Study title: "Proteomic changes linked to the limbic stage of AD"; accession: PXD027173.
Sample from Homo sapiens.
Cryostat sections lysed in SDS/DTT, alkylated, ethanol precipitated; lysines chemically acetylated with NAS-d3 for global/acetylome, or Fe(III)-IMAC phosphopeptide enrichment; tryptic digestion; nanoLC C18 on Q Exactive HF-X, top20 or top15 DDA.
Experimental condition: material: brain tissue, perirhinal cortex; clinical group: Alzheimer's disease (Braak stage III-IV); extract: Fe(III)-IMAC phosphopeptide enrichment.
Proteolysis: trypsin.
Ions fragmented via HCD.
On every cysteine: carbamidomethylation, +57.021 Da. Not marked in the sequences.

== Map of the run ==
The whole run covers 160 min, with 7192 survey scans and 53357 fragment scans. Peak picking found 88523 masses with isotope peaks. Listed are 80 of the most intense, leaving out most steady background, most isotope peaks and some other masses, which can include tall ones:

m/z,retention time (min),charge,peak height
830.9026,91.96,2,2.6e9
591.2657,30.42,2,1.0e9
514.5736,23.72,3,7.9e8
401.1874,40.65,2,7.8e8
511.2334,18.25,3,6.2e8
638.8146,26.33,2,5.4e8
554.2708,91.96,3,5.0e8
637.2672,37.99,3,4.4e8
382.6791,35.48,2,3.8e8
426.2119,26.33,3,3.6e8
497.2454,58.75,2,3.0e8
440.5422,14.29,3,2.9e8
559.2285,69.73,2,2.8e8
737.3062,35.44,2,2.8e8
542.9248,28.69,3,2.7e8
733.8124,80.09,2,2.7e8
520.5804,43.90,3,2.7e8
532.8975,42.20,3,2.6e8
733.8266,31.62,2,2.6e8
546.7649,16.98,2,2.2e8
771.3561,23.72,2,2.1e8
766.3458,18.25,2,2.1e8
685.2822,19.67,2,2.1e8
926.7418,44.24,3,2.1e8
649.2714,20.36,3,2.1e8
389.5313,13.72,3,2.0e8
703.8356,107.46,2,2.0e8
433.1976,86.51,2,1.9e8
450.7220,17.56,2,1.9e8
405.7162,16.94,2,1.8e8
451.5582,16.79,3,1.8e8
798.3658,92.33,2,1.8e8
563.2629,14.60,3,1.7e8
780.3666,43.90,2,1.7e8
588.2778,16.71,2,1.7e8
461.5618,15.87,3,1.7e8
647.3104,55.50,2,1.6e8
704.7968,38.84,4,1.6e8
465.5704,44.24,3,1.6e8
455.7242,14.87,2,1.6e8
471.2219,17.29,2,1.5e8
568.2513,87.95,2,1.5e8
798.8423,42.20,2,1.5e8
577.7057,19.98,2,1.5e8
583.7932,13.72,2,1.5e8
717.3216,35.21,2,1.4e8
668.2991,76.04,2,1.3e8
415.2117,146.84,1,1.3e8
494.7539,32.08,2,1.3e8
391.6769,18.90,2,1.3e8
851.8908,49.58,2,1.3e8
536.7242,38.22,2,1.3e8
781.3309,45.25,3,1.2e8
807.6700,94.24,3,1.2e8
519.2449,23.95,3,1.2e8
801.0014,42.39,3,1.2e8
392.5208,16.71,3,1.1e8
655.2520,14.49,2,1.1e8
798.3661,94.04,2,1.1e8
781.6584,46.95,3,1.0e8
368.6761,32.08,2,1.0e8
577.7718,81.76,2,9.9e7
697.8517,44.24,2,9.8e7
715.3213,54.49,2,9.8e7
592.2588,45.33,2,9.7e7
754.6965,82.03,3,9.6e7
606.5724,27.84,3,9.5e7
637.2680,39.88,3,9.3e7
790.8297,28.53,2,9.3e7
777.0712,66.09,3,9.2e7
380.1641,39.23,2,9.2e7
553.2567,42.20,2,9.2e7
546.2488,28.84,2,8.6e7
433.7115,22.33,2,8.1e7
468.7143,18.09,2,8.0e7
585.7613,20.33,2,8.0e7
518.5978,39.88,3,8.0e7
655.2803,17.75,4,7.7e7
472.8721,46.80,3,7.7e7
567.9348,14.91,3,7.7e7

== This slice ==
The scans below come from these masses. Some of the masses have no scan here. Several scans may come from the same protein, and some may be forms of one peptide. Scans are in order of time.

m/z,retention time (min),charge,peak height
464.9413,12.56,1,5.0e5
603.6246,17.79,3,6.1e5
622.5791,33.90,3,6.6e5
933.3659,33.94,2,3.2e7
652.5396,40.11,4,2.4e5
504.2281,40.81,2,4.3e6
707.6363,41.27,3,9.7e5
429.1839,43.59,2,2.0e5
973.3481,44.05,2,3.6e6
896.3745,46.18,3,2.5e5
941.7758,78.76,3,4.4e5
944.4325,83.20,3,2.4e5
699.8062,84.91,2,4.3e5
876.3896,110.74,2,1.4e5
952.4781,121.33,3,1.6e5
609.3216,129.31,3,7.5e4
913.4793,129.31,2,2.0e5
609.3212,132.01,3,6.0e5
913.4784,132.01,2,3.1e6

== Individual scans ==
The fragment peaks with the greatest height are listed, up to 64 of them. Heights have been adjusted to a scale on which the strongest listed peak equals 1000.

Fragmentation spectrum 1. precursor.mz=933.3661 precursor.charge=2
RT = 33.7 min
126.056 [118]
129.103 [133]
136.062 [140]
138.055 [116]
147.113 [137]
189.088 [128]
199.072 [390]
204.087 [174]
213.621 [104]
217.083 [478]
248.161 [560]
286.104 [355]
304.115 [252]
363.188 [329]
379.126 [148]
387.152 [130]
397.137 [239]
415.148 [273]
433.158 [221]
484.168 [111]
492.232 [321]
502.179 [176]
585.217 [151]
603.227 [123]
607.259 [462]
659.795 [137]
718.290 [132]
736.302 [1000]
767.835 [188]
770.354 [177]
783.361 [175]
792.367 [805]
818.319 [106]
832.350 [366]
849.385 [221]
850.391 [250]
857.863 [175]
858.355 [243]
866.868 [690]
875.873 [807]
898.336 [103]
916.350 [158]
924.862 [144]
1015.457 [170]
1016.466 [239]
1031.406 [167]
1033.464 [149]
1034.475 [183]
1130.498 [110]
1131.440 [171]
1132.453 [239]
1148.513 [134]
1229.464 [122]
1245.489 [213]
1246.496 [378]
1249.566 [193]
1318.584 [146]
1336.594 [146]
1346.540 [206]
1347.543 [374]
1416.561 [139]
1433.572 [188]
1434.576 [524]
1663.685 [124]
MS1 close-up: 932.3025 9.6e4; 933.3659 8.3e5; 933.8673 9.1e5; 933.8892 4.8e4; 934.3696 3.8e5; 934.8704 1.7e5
Plausible peptides:
* ESSESTNT(ph)TIEDEDTK (70%)
* ESSESTNTT(ph)IEDEDTK (30%)
Annotation (best match): 129.103: y1-H2O, 147.113: y1, 189.088: a2, 199.072: b2-H2O, 217.083: b2, 248.161: y2, 286.104: b3-H2O, 304.115: b3, 363.188: y3, 415.148: b4-H2O, 433.158: b4, 492.232: y4, 502.179: b5-H2O, 603.227: b6-H2O, 607.259: y5, 718.290: y6-H2O, 736.302: y6, 818.319: b8-H3PO4, 849.385: y7, 1033.464: y9-H3PO4, 1034.475: y9-H3PO4 13C, 1131.440: y9, 1132.453: y9 13C, 1245.489: y10, 1346.540: y11, 1433.572: y12

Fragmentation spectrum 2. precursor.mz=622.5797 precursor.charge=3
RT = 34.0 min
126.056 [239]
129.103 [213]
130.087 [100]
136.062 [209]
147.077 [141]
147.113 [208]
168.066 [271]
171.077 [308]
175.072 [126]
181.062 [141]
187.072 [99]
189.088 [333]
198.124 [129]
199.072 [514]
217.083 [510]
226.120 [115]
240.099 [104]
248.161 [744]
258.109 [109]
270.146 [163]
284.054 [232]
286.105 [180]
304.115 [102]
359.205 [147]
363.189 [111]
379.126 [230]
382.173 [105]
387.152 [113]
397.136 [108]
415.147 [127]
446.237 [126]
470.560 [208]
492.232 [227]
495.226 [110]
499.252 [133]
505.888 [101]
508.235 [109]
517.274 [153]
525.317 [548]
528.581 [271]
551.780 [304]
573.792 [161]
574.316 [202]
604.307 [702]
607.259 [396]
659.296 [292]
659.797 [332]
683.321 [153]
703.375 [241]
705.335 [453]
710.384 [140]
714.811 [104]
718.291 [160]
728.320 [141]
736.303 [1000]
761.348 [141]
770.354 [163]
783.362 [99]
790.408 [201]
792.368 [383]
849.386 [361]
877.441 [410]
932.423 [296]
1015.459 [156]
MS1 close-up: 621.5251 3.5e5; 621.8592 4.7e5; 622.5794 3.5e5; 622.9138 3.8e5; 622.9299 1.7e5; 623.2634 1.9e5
Plausible peptides:
* ESSESTNTT(ph)IEDEDTK (35%)
* ESSESTNT(ph)TIEDEDTK (20%)
* ESSEST(ph)NTTIEDEDTK (20%)
* ESSES(ph)TNTTIEDEDTK (20%)
Annotation (best match): 129.103: y1-H2O, 130.087: y1-NH3, 147.113: y1, 189.088: a2, 199.072: b2-H2O, 217.083: b2, 248.161: y2, 286.105: b3-H2O, 304.115: b3, 363.189: y3, 415.147: b4-H2O, 492.232: y4, 607.259: y5, 718.291: y6-H2O, 736.303: y6, 849.386: y7, 932.423: y8-H3PO4

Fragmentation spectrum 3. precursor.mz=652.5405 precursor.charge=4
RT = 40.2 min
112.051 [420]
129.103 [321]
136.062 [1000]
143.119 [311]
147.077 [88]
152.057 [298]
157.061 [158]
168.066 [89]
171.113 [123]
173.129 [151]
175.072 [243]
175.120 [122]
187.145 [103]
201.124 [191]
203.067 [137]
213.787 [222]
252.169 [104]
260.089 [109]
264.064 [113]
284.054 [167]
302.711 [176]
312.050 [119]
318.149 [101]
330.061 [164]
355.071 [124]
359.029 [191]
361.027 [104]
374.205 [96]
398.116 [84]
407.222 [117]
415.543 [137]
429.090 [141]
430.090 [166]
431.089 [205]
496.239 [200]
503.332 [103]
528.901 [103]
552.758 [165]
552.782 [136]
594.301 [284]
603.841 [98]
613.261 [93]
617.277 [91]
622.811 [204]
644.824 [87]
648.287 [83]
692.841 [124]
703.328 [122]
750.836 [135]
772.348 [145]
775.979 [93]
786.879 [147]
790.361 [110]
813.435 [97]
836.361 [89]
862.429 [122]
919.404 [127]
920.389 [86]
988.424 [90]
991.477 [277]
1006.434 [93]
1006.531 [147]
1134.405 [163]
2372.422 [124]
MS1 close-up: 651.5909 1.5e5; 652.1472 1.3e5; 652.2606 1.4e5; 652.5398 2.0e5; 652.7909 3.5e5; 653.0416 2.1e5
Plausible peptides:
* SDGVKESSESTNTT(ph)IEDEDTKVR (80%)
* SDGVKESSESTNT(ph)TIEDEDTKVR (15%)
Annotation (best match): 175.072: a2, 175.120: y1, 203.067: b2, 252.169: y4^2, 260.089: b3, 374.205: y6^2, 496.239: y8^2, 503.332: y4, 552.782: y9^2, 594.301: y10-H3PO4^2, 644.824: y11-H3PO4^2, 648.287: precursor-NH3^4, 703.328: b7, 750.836: y12^2, 772.348: b8-H2O, 790.361: b8, 836.361: y14-NH3^2, 862.429: y7, 919.404: b9, 988.424: b10-H2O, 991.477: y8, 1006.434: b10

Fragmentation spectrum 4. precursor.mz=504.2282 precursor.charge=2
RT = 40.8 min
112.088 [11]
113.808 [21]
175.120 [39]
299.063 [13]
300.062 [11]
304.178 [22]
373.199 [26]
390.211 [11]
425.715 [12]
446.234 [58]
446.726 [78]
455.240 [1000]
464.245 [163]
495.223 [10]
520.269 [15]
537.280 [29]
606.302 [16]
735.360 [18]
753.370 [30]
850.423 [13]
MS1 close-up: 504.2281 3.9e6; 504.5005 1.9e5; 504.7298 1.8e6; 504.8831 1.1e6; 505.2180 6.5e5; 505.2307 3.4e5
Plausible peptides:
* RFS(ph)FSQR (99%)
Annotation: 112.088: imm R-NH3, 175.120: y1, 304.178: b2, 373.199: b3-H3PO4, 390.211: y3, 455.240: precursor-H3PO4^2, 495.223: precursor-H2O^2, 520.269: b4-H3PO4, 537.280: y4, 606.302: y5-H3PO4, 735.360: b6-H3PO4, 753.370: y6-H3PO4

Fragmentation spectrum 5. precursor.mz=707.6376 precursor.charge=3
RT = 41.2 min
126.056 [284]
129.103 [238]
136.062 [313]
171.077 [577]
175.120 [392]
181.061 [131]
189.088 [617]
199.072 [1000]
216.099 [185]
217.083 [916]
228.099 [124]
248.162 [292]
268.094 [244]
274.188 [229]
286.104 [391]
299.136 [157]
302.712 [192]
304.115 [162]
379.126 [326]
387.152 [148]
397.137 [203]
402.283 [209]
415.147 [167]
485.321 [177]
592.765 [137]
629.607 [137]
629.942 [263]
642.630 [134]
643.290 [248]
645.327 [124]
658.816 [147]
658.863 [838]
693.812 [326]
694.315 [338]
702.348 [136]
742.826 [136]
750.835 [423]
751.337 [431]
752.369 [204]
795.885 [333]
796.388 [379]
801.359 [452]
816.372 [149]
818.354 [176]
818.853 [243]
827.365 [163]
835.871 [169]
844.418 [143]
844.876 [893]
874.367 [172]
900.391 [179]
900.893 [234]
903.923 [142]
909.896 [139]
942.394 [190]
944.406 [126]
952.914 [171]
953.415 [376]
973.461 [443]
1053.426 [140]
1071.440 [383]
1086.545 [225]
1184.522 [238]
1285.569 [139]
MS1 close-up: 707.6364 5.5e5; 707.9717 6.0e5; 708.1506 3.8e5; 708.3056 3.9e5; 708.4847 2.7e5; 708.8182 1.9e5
Plausible peptides:
* ESSESTNTTIEDEDT(ph)KVR (99%)
Annotation: 175.120: y1, 189.088: a2, 199.072: b2-H2O, 216.099: int TN, 217.083: b2, 274.188: y2, 286.104: b3-H2O, 304.115: b3, 402.283: y3, 415.147: b4-H2O, 485.321: y4-H3PO4, 592.765: y9^2, 643.290: y10^2, 693.812: y11^2, 694.315: y11^2 13C, 750.835: y12^2, 751.337: y12^2 13C, 752.369: y13-H3PO4^2, 795.885: y14-H3PO4^2, 796.388: y14-H3PO4^2 13C, 801.359: y13^2, 827.365: y6, 835.871: y14-H2O^2, 844.418: y7-H3PO4, 844.876: y14^2, 900.391: y15-H2O^2, 900.893: y15-H2O^2 13C, 903.923: y16-H3PO4^2, 942.394: y7, 944.406: y16-NH3^2, 952.914: y16^2, 953.415: y16^2 13C, 973.461: y8-H3PO4, 1053.426: y8-H2O, 1071.440: y8, 1086.545: y9-H3PO4, 1184.522: y9, 1285.569: y10

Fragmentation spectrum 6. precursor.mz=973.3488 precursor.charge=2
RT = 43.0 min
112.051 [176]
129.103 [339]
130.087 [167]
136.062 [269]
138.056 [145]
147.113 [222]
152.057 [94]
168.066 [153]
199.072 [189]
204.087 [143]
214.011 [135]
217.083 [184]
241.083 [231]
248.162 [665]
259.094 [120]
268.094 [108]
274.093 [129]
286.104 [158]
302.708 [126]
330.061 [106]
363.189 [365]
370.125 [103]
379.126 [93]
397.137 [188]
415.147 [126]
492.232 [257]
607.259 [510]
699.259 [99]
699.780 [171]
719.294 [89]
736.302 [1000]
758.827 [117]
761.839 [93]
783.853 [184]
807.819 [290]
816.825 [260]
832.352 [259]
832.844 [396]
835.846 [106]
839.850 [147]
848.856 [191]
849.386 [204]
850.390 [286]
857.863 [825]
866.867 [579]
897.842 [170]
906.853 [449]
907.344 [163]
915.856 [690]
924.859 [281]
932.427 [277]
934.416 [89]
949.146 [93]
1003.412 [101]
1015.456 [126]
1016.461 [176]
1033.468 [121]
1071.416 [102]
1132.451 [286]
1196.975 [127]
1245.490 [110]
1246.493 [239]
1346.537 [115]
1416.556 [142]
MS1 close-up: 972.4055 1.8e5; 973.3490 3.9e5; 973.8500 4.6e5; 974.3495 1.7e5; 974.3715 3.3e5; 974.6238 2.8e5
Plausible peptides:
* ESS(ph)ESTNTT(ph)IEDEDTK (50%)
* ESSES(ph)TNTT(ph)IEDEDTK (25%)
* ESS(ph)ESTNT(ph)TIEDEDTK (10%)
* ESSES(ph)TNT(ph)TIEDEDTK (5%)
Annotation (best match): 129.103: y1-H2O, 130.087: y1-NH3, 147.113: y1, 199.072: b2-H2O, 217.083: b2, 248.162: y2, 286.104: b3-H3PO4, 363.189: y3, 415.147: b4-H3PO4, 492.232: y4, 607.259: y5, 736.302: y6, 849.386: y7, 932.427: y8-H3PO4, 1033.468: y9-H3PO4, 1245.490: y10, 1346.537: y11, 1416.556: y12-NH3

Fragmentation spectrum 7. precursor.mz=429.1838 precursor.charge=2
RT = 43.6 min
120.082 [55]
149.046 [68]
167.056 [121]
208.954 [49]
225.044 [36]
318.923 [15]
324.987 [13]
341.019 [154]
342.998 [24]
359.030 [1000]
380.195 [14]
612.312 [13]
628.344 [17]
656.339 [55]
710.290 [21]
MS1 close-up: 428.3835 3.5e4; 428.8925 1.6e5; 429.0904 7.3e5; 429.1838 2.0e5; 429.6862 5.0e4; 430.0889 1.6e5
Plausible peptides:
* MS(ph)AAELR (60%)
Annotation: 380.195: precursor-H3PO4^2, 628.344: y6-H3PO4

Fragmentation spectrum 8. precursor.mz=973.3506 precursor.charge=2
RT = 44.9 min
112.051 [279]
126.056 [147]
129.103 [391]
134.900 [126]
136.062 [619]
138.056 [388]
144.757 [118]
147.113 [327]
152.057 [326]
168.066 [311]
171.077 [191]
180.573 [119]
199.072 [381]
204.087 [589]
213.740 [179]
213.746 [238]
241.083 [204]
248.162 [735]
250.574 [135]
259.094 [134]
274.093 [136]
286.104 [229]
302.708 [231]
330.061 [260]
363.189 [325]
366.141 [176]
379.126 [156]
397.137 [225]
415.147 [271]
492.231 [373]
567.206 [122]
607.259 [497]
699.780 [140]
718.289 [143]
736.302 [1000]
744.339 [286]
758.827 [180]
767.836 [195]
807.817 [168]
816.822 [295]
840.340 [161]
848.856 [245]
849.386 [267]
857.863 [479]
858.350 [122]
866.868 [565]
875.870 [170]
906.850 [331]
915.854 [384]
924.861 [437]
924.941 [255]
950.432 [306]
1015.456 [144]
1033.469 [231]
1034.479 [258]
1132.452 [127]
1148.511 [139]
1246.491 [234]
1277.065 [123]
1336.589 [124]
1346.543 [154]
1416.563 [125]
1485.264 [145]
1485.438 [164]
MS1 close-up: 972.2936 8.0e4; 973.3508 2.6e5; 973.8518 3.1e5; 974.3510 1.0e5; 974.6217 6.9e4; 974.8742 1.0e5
Plausible peptides:
* ES(ph)SESTNT(ph)TIEDEDTK (30%)
* ESS(ph)ESTNT(ph)TIEDEDTK (20%)
* ESSES(ph)TNT(ph)TIEDEDTK (20%)
* ES(ph)SEST(ph)NTTIEDEDTK (10%)
Annotation (best match): 129.103: y1-H2O, 147.113: y1, 199.072: b2-H3PO4, 248.162: y2, 286.104: b3-H3PO4, 363.189: y3, 415.147: b4-H3PO4, 492.231: y4, 607.259: y5, 718.289: y6-H2O, 736.302: y6, 849.386: y7, 950.432: y8, 1033.469: y9-H3PO4, 1034.479: y9-H3PO4 13C, 1346.543: y11

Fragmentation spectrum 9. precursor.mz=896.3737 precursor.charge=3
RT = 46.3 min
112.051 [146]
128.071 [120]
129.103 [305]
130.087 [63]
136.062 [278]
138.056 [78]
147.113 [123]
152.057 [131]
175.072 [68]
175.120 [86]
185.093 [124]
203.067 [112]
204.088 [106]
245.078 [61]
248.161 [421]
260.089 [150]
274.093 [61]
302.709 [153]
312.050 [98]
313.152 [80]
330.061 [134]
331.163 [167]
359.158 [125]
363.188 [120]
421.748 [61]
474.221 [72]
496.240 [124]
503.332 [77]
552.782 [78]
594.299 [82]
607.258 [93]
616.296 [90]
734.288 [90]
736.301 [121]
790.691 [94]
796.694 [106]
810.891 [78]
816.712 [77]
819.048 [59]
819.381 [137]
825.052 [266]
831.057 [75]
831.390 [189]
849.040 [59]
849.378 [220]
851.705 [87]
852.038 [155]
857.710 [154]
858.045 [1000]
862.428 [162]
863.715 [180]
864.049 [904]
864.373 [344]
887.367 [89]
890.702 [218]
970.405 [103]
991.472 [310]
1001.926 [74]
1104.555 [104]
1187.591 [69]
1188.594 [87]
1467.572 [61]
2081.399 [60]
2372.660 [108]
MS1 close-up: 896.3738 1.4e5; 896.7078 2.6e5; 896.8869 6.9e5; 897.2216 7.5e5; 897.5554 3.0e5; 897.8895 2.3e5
Plausible peptides:
* SDGVKESSES(ph)TNTT(ph)IEDEDTKVR (25%)
* SDGVKESS(ph)ESTNTT(ph)IEDEDTKVR (15%)
* SDGVKES(ph)SESTNTT(ph)IEDEDTKVR (15%)
* SDGVKESSEST(ph)NTT(ph)IEDEDTKVR (15%)
Annotation (best match): 175.072: a2, 175.120: y1, 203.067: b2, 260.089: b3, 331.163: a4, 359.158: b4, 474.221: int EDTK, 496.240: y8^2, 503.332: y4, 552.782: y9^2, 594.299: y10-H3PO4^2, 616.296: b6, 862.428: y7, 863.715: precursor-H3PO4^3, 890.702: precursor-NH3^3, 991.472: y8, 1104.555: y9, 1187.591: y10-H3PO4, 1188.594: y10-H3PO4 13C

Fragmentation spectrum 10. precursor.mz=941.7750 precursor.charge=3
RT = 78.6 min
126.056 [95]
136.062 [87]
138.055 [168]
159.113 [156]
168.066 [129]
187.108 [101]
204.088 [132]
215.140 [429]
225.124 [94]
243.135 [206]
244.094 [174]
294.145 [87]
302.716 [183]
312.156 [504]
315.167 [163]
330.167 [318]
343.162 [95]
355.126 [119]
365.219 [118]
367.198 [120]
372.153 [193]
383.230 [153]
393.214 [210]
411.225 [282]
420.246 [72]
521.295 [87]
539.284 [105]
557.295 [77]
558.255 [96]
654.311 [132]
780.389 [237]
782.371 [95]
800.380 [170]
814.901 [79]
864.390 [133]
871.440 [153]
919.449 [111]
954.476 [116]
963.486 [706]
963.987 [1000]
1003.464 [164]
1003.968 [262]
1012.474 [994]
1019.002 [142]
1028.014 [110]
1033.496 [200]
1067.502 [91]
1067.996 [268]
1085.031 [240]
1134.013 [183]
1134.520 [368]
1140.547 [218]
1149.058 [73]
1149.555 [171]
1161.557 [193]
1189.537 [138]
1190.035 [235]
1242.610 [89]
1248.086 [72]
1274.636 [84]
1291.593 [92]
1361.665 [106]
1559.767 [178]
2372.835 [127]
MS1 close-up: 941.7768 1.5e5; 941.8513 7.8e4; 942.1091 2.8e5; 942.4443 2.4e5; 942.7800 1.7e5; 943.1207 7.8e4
Plausible peptides:
* ELSVQDQPSLS(ph)PTSLQNSSSHTTTAK (99%)
Annotation: 159.113: int SV-CO, 187.108: int SV, 215.140: a2, 225.124: b2-H2O, 243.135: b2, 244.094: int QD, 312.156: b3-H2O, 315.167: int SVQ, 330.167: b3, 343.162: int VQD, 372.153: int QDQ, 411.225: b4-H2O, 420.246: y4, 521.295: y5, 539.284: b5-H2O, 557.295: b5, 654.311: b6-H2O, 780.389: y15^2, 782.371: b7-H2O, 800.380: b7, 814.901: y16-H3PO4^2, 871.440: y17-H3PO4^2, 919.449: y9, 963.486: y19-H3PO4^2, 963.987: y19-H3PO4^2 13C, 1003.464: y19-H2O^2, 1003.968: y19-NH3^2, 1012.474: y19^2, 1033.496: y10, 1067.502: y20-H2O^2, 1067.996: y20-NH3^2, 1085.031: y21-H3PO4^2, 1134.013: y21^2, 1134.520: y21^2 13C, 1149.058: y22-H3PO4^2, 1149.555: y22-H3PO4^2 13C, 1161.557: y11, 1189.537: y22-NH3^2, 1190.035: y22-NH3^2 13C, 1274.636: y12, 1361.665: y13, 1559.767: y15

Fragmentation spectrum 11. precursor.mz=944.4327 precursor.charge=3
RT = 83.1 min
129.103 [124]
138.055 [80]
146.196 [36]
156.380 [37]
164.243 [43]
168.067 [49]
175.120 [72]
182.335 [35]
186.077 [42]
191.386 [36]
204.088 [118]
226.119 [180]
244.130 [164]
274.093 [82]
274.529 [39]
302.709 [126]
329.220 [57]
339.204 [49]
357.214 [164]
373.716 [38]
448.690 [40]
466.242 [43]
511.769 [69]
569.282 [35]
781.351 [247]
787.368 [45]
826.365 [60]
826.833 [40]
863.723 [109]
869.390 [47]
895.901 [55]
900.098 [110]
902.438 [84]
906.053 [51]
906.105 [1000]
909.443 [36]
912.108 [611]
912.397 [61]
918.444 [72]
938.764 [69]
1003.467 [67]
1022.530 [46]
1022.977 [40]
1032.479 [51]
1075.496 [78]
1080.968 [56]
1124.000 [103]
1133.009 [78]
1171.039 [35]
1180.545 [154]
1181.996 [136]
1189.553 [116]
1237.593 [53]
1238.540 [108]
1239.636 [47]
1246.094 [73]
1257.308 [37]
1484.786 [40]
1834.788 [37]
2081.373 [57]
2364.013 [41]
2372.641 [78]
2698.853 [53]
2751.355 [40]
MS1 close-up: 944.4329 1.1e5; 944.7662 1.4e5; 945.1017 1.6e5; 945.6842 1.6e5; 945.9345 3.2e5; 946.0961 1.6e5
Plausible peptides:
* GSVILDSGHLSTASSS(ph)DDLKGEEGSFR (25%)
* GSVILDSGHLSTAS(ph)SSDDLKGEEGSFR (20%)
* GSVILDSGHLSTASS(ph)SDDLKGEEGSFR (20%)
* GSVILDSGHLS(ph)TASSSDDLKGEEGSFR (10%)
Annotation (best match): 175.120: y1, 226.119: b3-H2O, 244.130: b3, 329.220: a4, 339.204: b4-H2O, 357.214: b4, 466.242: y4, 511.769: y9^2, 569.282: y10^2, 781.351: y7, 909.443: y8, 938.764: precursor-NH3^3, 1022.530: y9

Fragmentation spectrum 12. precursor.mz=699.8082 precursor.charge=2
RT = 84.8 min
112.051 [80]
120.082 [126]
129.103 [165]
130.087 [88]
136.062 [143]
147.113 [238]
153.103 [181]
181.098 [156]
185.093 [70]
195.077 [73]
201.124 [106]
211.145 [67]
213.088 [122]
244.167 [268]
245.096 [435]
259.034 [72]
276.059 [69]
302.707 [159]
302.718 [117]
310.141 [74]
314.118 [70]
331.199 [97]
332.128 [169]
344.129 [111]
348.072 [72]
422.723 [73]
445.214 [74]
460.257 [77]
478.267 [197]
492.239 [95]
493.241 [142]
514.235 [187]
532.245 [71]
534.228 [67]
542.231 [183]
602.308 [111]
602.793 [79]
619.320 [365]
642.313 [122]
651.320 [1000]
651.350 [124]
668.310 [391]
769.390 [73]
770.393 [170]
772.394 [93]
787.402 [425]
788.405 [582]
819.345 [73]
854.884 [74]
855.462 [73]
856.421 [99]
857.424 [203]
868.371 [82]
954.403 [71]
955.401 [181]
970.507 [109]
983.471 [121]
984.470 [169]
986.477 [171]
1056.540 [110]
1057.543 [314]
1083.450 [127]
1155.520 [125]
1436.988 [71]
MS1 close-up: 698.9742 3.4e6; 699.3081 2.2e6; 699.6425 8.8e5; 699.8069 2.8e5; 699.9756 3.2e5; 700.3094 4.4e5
Plausible peptides: unidentified

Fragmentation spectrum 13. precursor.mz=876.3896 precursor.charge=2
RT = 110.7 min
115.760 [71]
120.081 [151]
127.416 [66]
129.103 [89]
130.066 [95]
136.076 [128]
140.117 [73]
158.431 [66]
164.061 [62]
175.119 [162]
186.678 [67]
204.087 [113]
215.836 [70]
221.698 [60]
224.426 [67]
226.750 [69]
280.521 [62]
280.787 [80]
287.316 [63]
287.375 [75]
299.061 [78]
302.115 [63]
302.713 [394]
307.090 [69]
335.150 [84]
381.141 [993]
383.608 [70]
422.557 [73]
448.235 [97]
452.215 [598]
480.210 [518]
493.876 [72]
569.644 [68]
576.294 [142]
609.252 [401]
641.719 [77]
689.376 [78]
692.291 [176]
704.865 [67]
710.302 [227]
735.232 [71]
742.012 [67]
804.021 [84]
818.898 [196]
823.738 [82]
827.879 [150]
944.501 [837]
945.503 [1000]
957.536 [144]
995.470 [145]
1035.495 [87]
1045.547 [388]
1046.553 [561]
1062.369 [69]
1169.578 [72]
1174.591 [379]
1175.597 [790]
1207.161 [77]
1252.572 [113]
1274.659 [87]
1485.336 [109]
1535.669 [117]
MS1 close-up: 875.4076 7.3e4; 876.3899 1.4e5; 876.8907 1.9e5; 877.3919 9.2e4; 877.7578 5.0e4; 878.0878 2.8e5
Plausible peptides:
* (ac)-S(ph)GPDVETPSAIQICR (99%)
Annotation: 175.119: y1, 335.150: y2, 381.141: b4-H3PO4, 448.235: y3, 480.210: b5-H3PO4, 576.294: y4, 609.252: b6-H3PO4, 689.376: y5, 710.302: b7-H3PO4, 944.501: y8, 945.503: y8 13C, 1045.547: y9, 1174.591: y10

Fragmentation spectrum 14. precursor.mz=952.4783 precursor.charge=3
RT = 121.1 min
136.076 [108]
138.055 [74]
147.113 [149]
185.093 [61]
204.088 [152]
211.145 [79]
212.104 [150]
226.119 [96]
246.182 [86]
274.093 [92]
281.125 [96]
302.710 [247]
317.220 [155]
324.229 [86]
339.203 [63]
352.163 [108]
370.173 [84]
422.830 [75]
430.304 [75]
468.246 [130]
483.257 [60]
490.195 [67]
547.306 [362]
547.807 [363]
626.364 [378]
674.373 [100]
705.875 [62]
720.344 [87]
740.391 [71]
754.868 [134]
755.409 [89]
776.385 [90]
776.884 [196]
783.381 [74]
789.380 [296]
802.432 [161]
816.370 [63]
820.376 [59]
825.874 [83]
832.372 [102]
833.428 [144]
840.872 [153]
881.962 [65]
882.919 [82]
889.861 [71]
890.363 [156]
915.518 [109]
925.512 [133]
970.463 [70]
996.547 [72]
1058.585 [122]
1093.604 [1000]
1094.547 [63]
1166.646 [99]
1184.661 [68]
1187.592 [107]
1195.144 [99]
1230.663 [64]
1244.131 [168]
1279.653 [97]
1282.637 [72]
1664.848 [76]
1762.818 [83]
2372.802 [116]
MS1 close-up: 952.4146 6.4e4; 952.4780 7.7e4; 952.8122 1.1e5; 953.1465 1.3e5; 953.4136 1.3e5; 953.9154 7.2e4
Plausible peptides:
* NPSALCSGSRLS(ph)EPLLPAGLEPGSPLR (45%)
* NPSALCS(ph)GSRLSEPLLPAGLEPGSPLR (25%)
* NPSALCSGS(ph)RLSEPLLPAGLEPGSPLR (20%)
Annotation (best match): 212.104: b2, 226.119: int PAG, 281.125: b3-H2O, 324.229: int PLL, 339.203: int LPAG, 352.163: b4-H2O, 370.173: b4, 468.246: int PAGLE, 483.257: b5, 547.306: y11^2, 547.807: y11^2 13C, 626.364: y6, 755.409: y7, 776.385: b15-H3PO4^2, 816.370: b15-H2O^2, 925.512: y9, 996.547: y10, 1093.604: y11, 1664.848: b16-H3PO4, 1762.818: b16

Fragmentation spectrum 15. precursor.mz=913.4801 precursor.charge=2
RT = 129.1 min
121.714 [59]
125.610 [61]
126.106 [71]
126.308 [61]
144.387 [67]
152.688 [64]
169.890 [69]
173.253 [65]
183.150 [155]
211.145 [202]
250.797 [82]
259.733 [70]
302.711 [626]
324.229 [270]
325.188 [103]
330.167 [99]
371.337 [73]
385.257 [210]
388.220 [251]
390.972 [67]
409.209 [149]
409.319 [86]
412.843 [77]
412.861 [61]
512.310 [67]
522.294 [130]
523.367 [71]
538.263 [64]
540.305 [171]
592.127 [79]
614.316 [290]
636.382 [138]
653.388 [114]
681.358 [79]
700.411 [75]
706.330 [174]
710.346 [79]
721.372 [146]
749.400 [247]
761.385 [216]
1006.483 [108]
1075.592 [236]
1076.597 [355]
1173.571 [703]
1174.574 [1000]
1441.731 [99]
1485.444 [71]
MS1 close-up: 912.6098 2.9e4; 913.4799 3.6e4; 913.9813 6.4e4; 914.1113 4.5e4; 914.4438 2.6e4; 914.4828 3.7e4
Plausible peptides:
* LSEPLLPAGLEPGS(ph)PLR (90%)
Annotation: 324.229: int PLL, 330.167: b3, 385.257: y3, 409.209: b4-H2O, 512.310: a5, 522.294: b5-H2O, 540.305: b5, 653.388: b6, 706.330: y6, 1075.592: y11-H3PO4, 1173.571: y11, 1174.574: y11 13C

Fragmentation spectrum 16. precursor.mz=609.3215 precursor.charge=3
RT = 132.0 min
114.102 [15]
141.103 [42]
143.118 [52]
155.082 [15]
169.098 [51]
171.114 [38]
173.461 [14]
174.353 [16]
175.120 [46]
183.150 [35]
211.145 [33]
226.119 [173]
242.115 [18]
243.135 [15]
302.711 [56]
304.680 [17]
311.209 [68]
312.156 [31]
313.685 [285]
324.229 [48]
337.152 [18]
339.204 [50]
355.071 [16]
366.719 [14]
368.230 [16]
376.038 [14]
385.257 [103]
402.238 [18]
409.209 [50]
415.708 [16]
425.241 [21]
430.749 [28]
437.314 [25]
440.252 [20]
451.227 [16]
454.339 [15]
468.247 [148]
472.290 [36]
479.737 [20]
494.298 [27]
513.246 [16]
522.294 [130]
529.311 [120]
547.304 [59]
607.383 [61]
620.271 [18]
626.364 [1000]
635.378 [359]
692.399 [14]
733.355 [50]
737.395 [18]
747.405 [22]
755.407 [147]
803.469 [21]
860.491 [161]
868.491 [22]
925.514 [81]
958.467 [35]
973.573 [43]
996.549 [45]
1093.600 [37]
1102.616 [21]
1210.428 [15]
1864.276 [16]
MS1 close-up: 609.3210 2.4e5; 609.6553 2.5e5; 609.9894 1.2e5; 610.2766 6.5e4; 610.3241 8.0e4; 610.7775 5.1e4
Plausible peptides:
* LS(ph)EPLLPAGLEPGSPLR (99%)
Annotation: 141.103: int PA-CO, 143.118: int GL-CO, 155.082: int PG, 169.098: int PA, 171.114: int GL, 175.120: y1, 183.150: int PL-CO, 211.145: int PL, 226.119: int PAG, 242.115: int PGS, 243.135: int LE, 304.680: y6-H2O^2, 312.156: b3-H3PO4, 313.685: y6^2, 324.229: int PLL, 339.204: int LPAG, 368.230: y3-NH3, 385.257: y3, 409.209: b4-H3PO4, 468.247: int PAGLE, 472.290: y4, 522.294: b5-H3PO4, 529.311: y5, 547.304: y11^2, 620.271: b5, 626.364: y6, 635.378: b6-H3PO4, 733.355: b6, 737.395: y7-H2O, 755.407: y7, 803.469: b8-H3PO4, 860.491: b9-H3PO4, 868.491: y8, 925.514: y9, 958.467: b9, 973.573: b10-H3PO4, 996.549: y10, 1093.600: y11, 1102.616: b11-H3PO4

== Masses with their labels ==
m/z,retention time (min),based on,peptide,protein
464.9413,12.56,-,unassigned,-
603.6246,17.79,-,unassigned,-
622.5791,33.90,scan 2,ESSESTNTT(ph)IEDEDTK (site uncertain),CAMK2A
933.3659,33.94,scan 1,ESSESTNT(ph)TIEDEDTK (site uncertain),CAMK2A
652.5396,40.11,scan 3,SDGVKESSESTNTT(ph)IEDEDTKVR (site uncertain),CAMK2A
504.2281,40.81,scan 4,RFS(ph)FSQR,MYO18A
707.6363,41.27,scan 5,ESSESTNTTIEDEDT(ph)KVR,CAMK2A
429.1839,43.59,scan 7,MS(ph)AAELR (uncertain),"MYO18A (or a close relative), if the peptide is right"
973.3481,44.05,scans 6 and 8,ESS(ph)ESTNTT(ph)IEDEDTK (site uncertain),CAMK2A
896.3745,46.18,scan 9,SDGVKESSES(ph)TNTT(ph)IEDEDTKVR (only a guess),"CAMK2A, if the peptide is right"
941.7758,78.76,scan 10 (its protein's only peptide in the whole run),ELSVQDQPSLS(ph)PTSLQNSSSHTTTAK,CNOT4 (rests on one peptide)
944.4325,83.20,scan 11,GSVILDSGHLSTASSS(ph)DDLKGEEGSFR (only a guess),"MYO18A, if the peptide is right"
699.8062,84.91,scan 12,unassigned,-
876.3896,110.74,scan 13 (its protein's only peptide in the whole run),(ac)-S(ph)GPDVETPSAIQICR,ACOT7 (or a close relative) (rests on one peptide)
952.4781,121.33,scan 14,NPSALCSGSRLS(ph)EPLLPAGLEPGSPLR (site uncertain),TTYH1
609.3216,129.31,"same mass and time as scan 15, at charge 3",LSEPLLPAGLEPGS(ph)PLR,TTYH1
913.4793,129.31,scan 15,LSEPLLPAGLEPGS(ph)PLR,TTYH1
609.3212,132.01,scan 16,LS(ph)EPLLPAGLEPGSPLR,TTYH1
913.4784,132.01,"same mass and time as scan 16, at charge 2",LS(ph)EPLLPAGLEPGSPLR,TTYH1

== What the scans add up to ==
- Scans 1, 2, 3, 5 and 6: 3 peptides of Calcium/calmodulin-dependent protein kinase type II subunit alpha (CAMK2A, Q9UQM7). These scans cover residues 324-346 of its 478 residues. Scans 8 and 9 may belong here too.
- Scans 14, 15 and 16: 2 peptides of Isoform 3 of Protein tweety homolog 1 (TTYH1, Q9H313-3). These scans cover residues 424-450 of its 460 residues.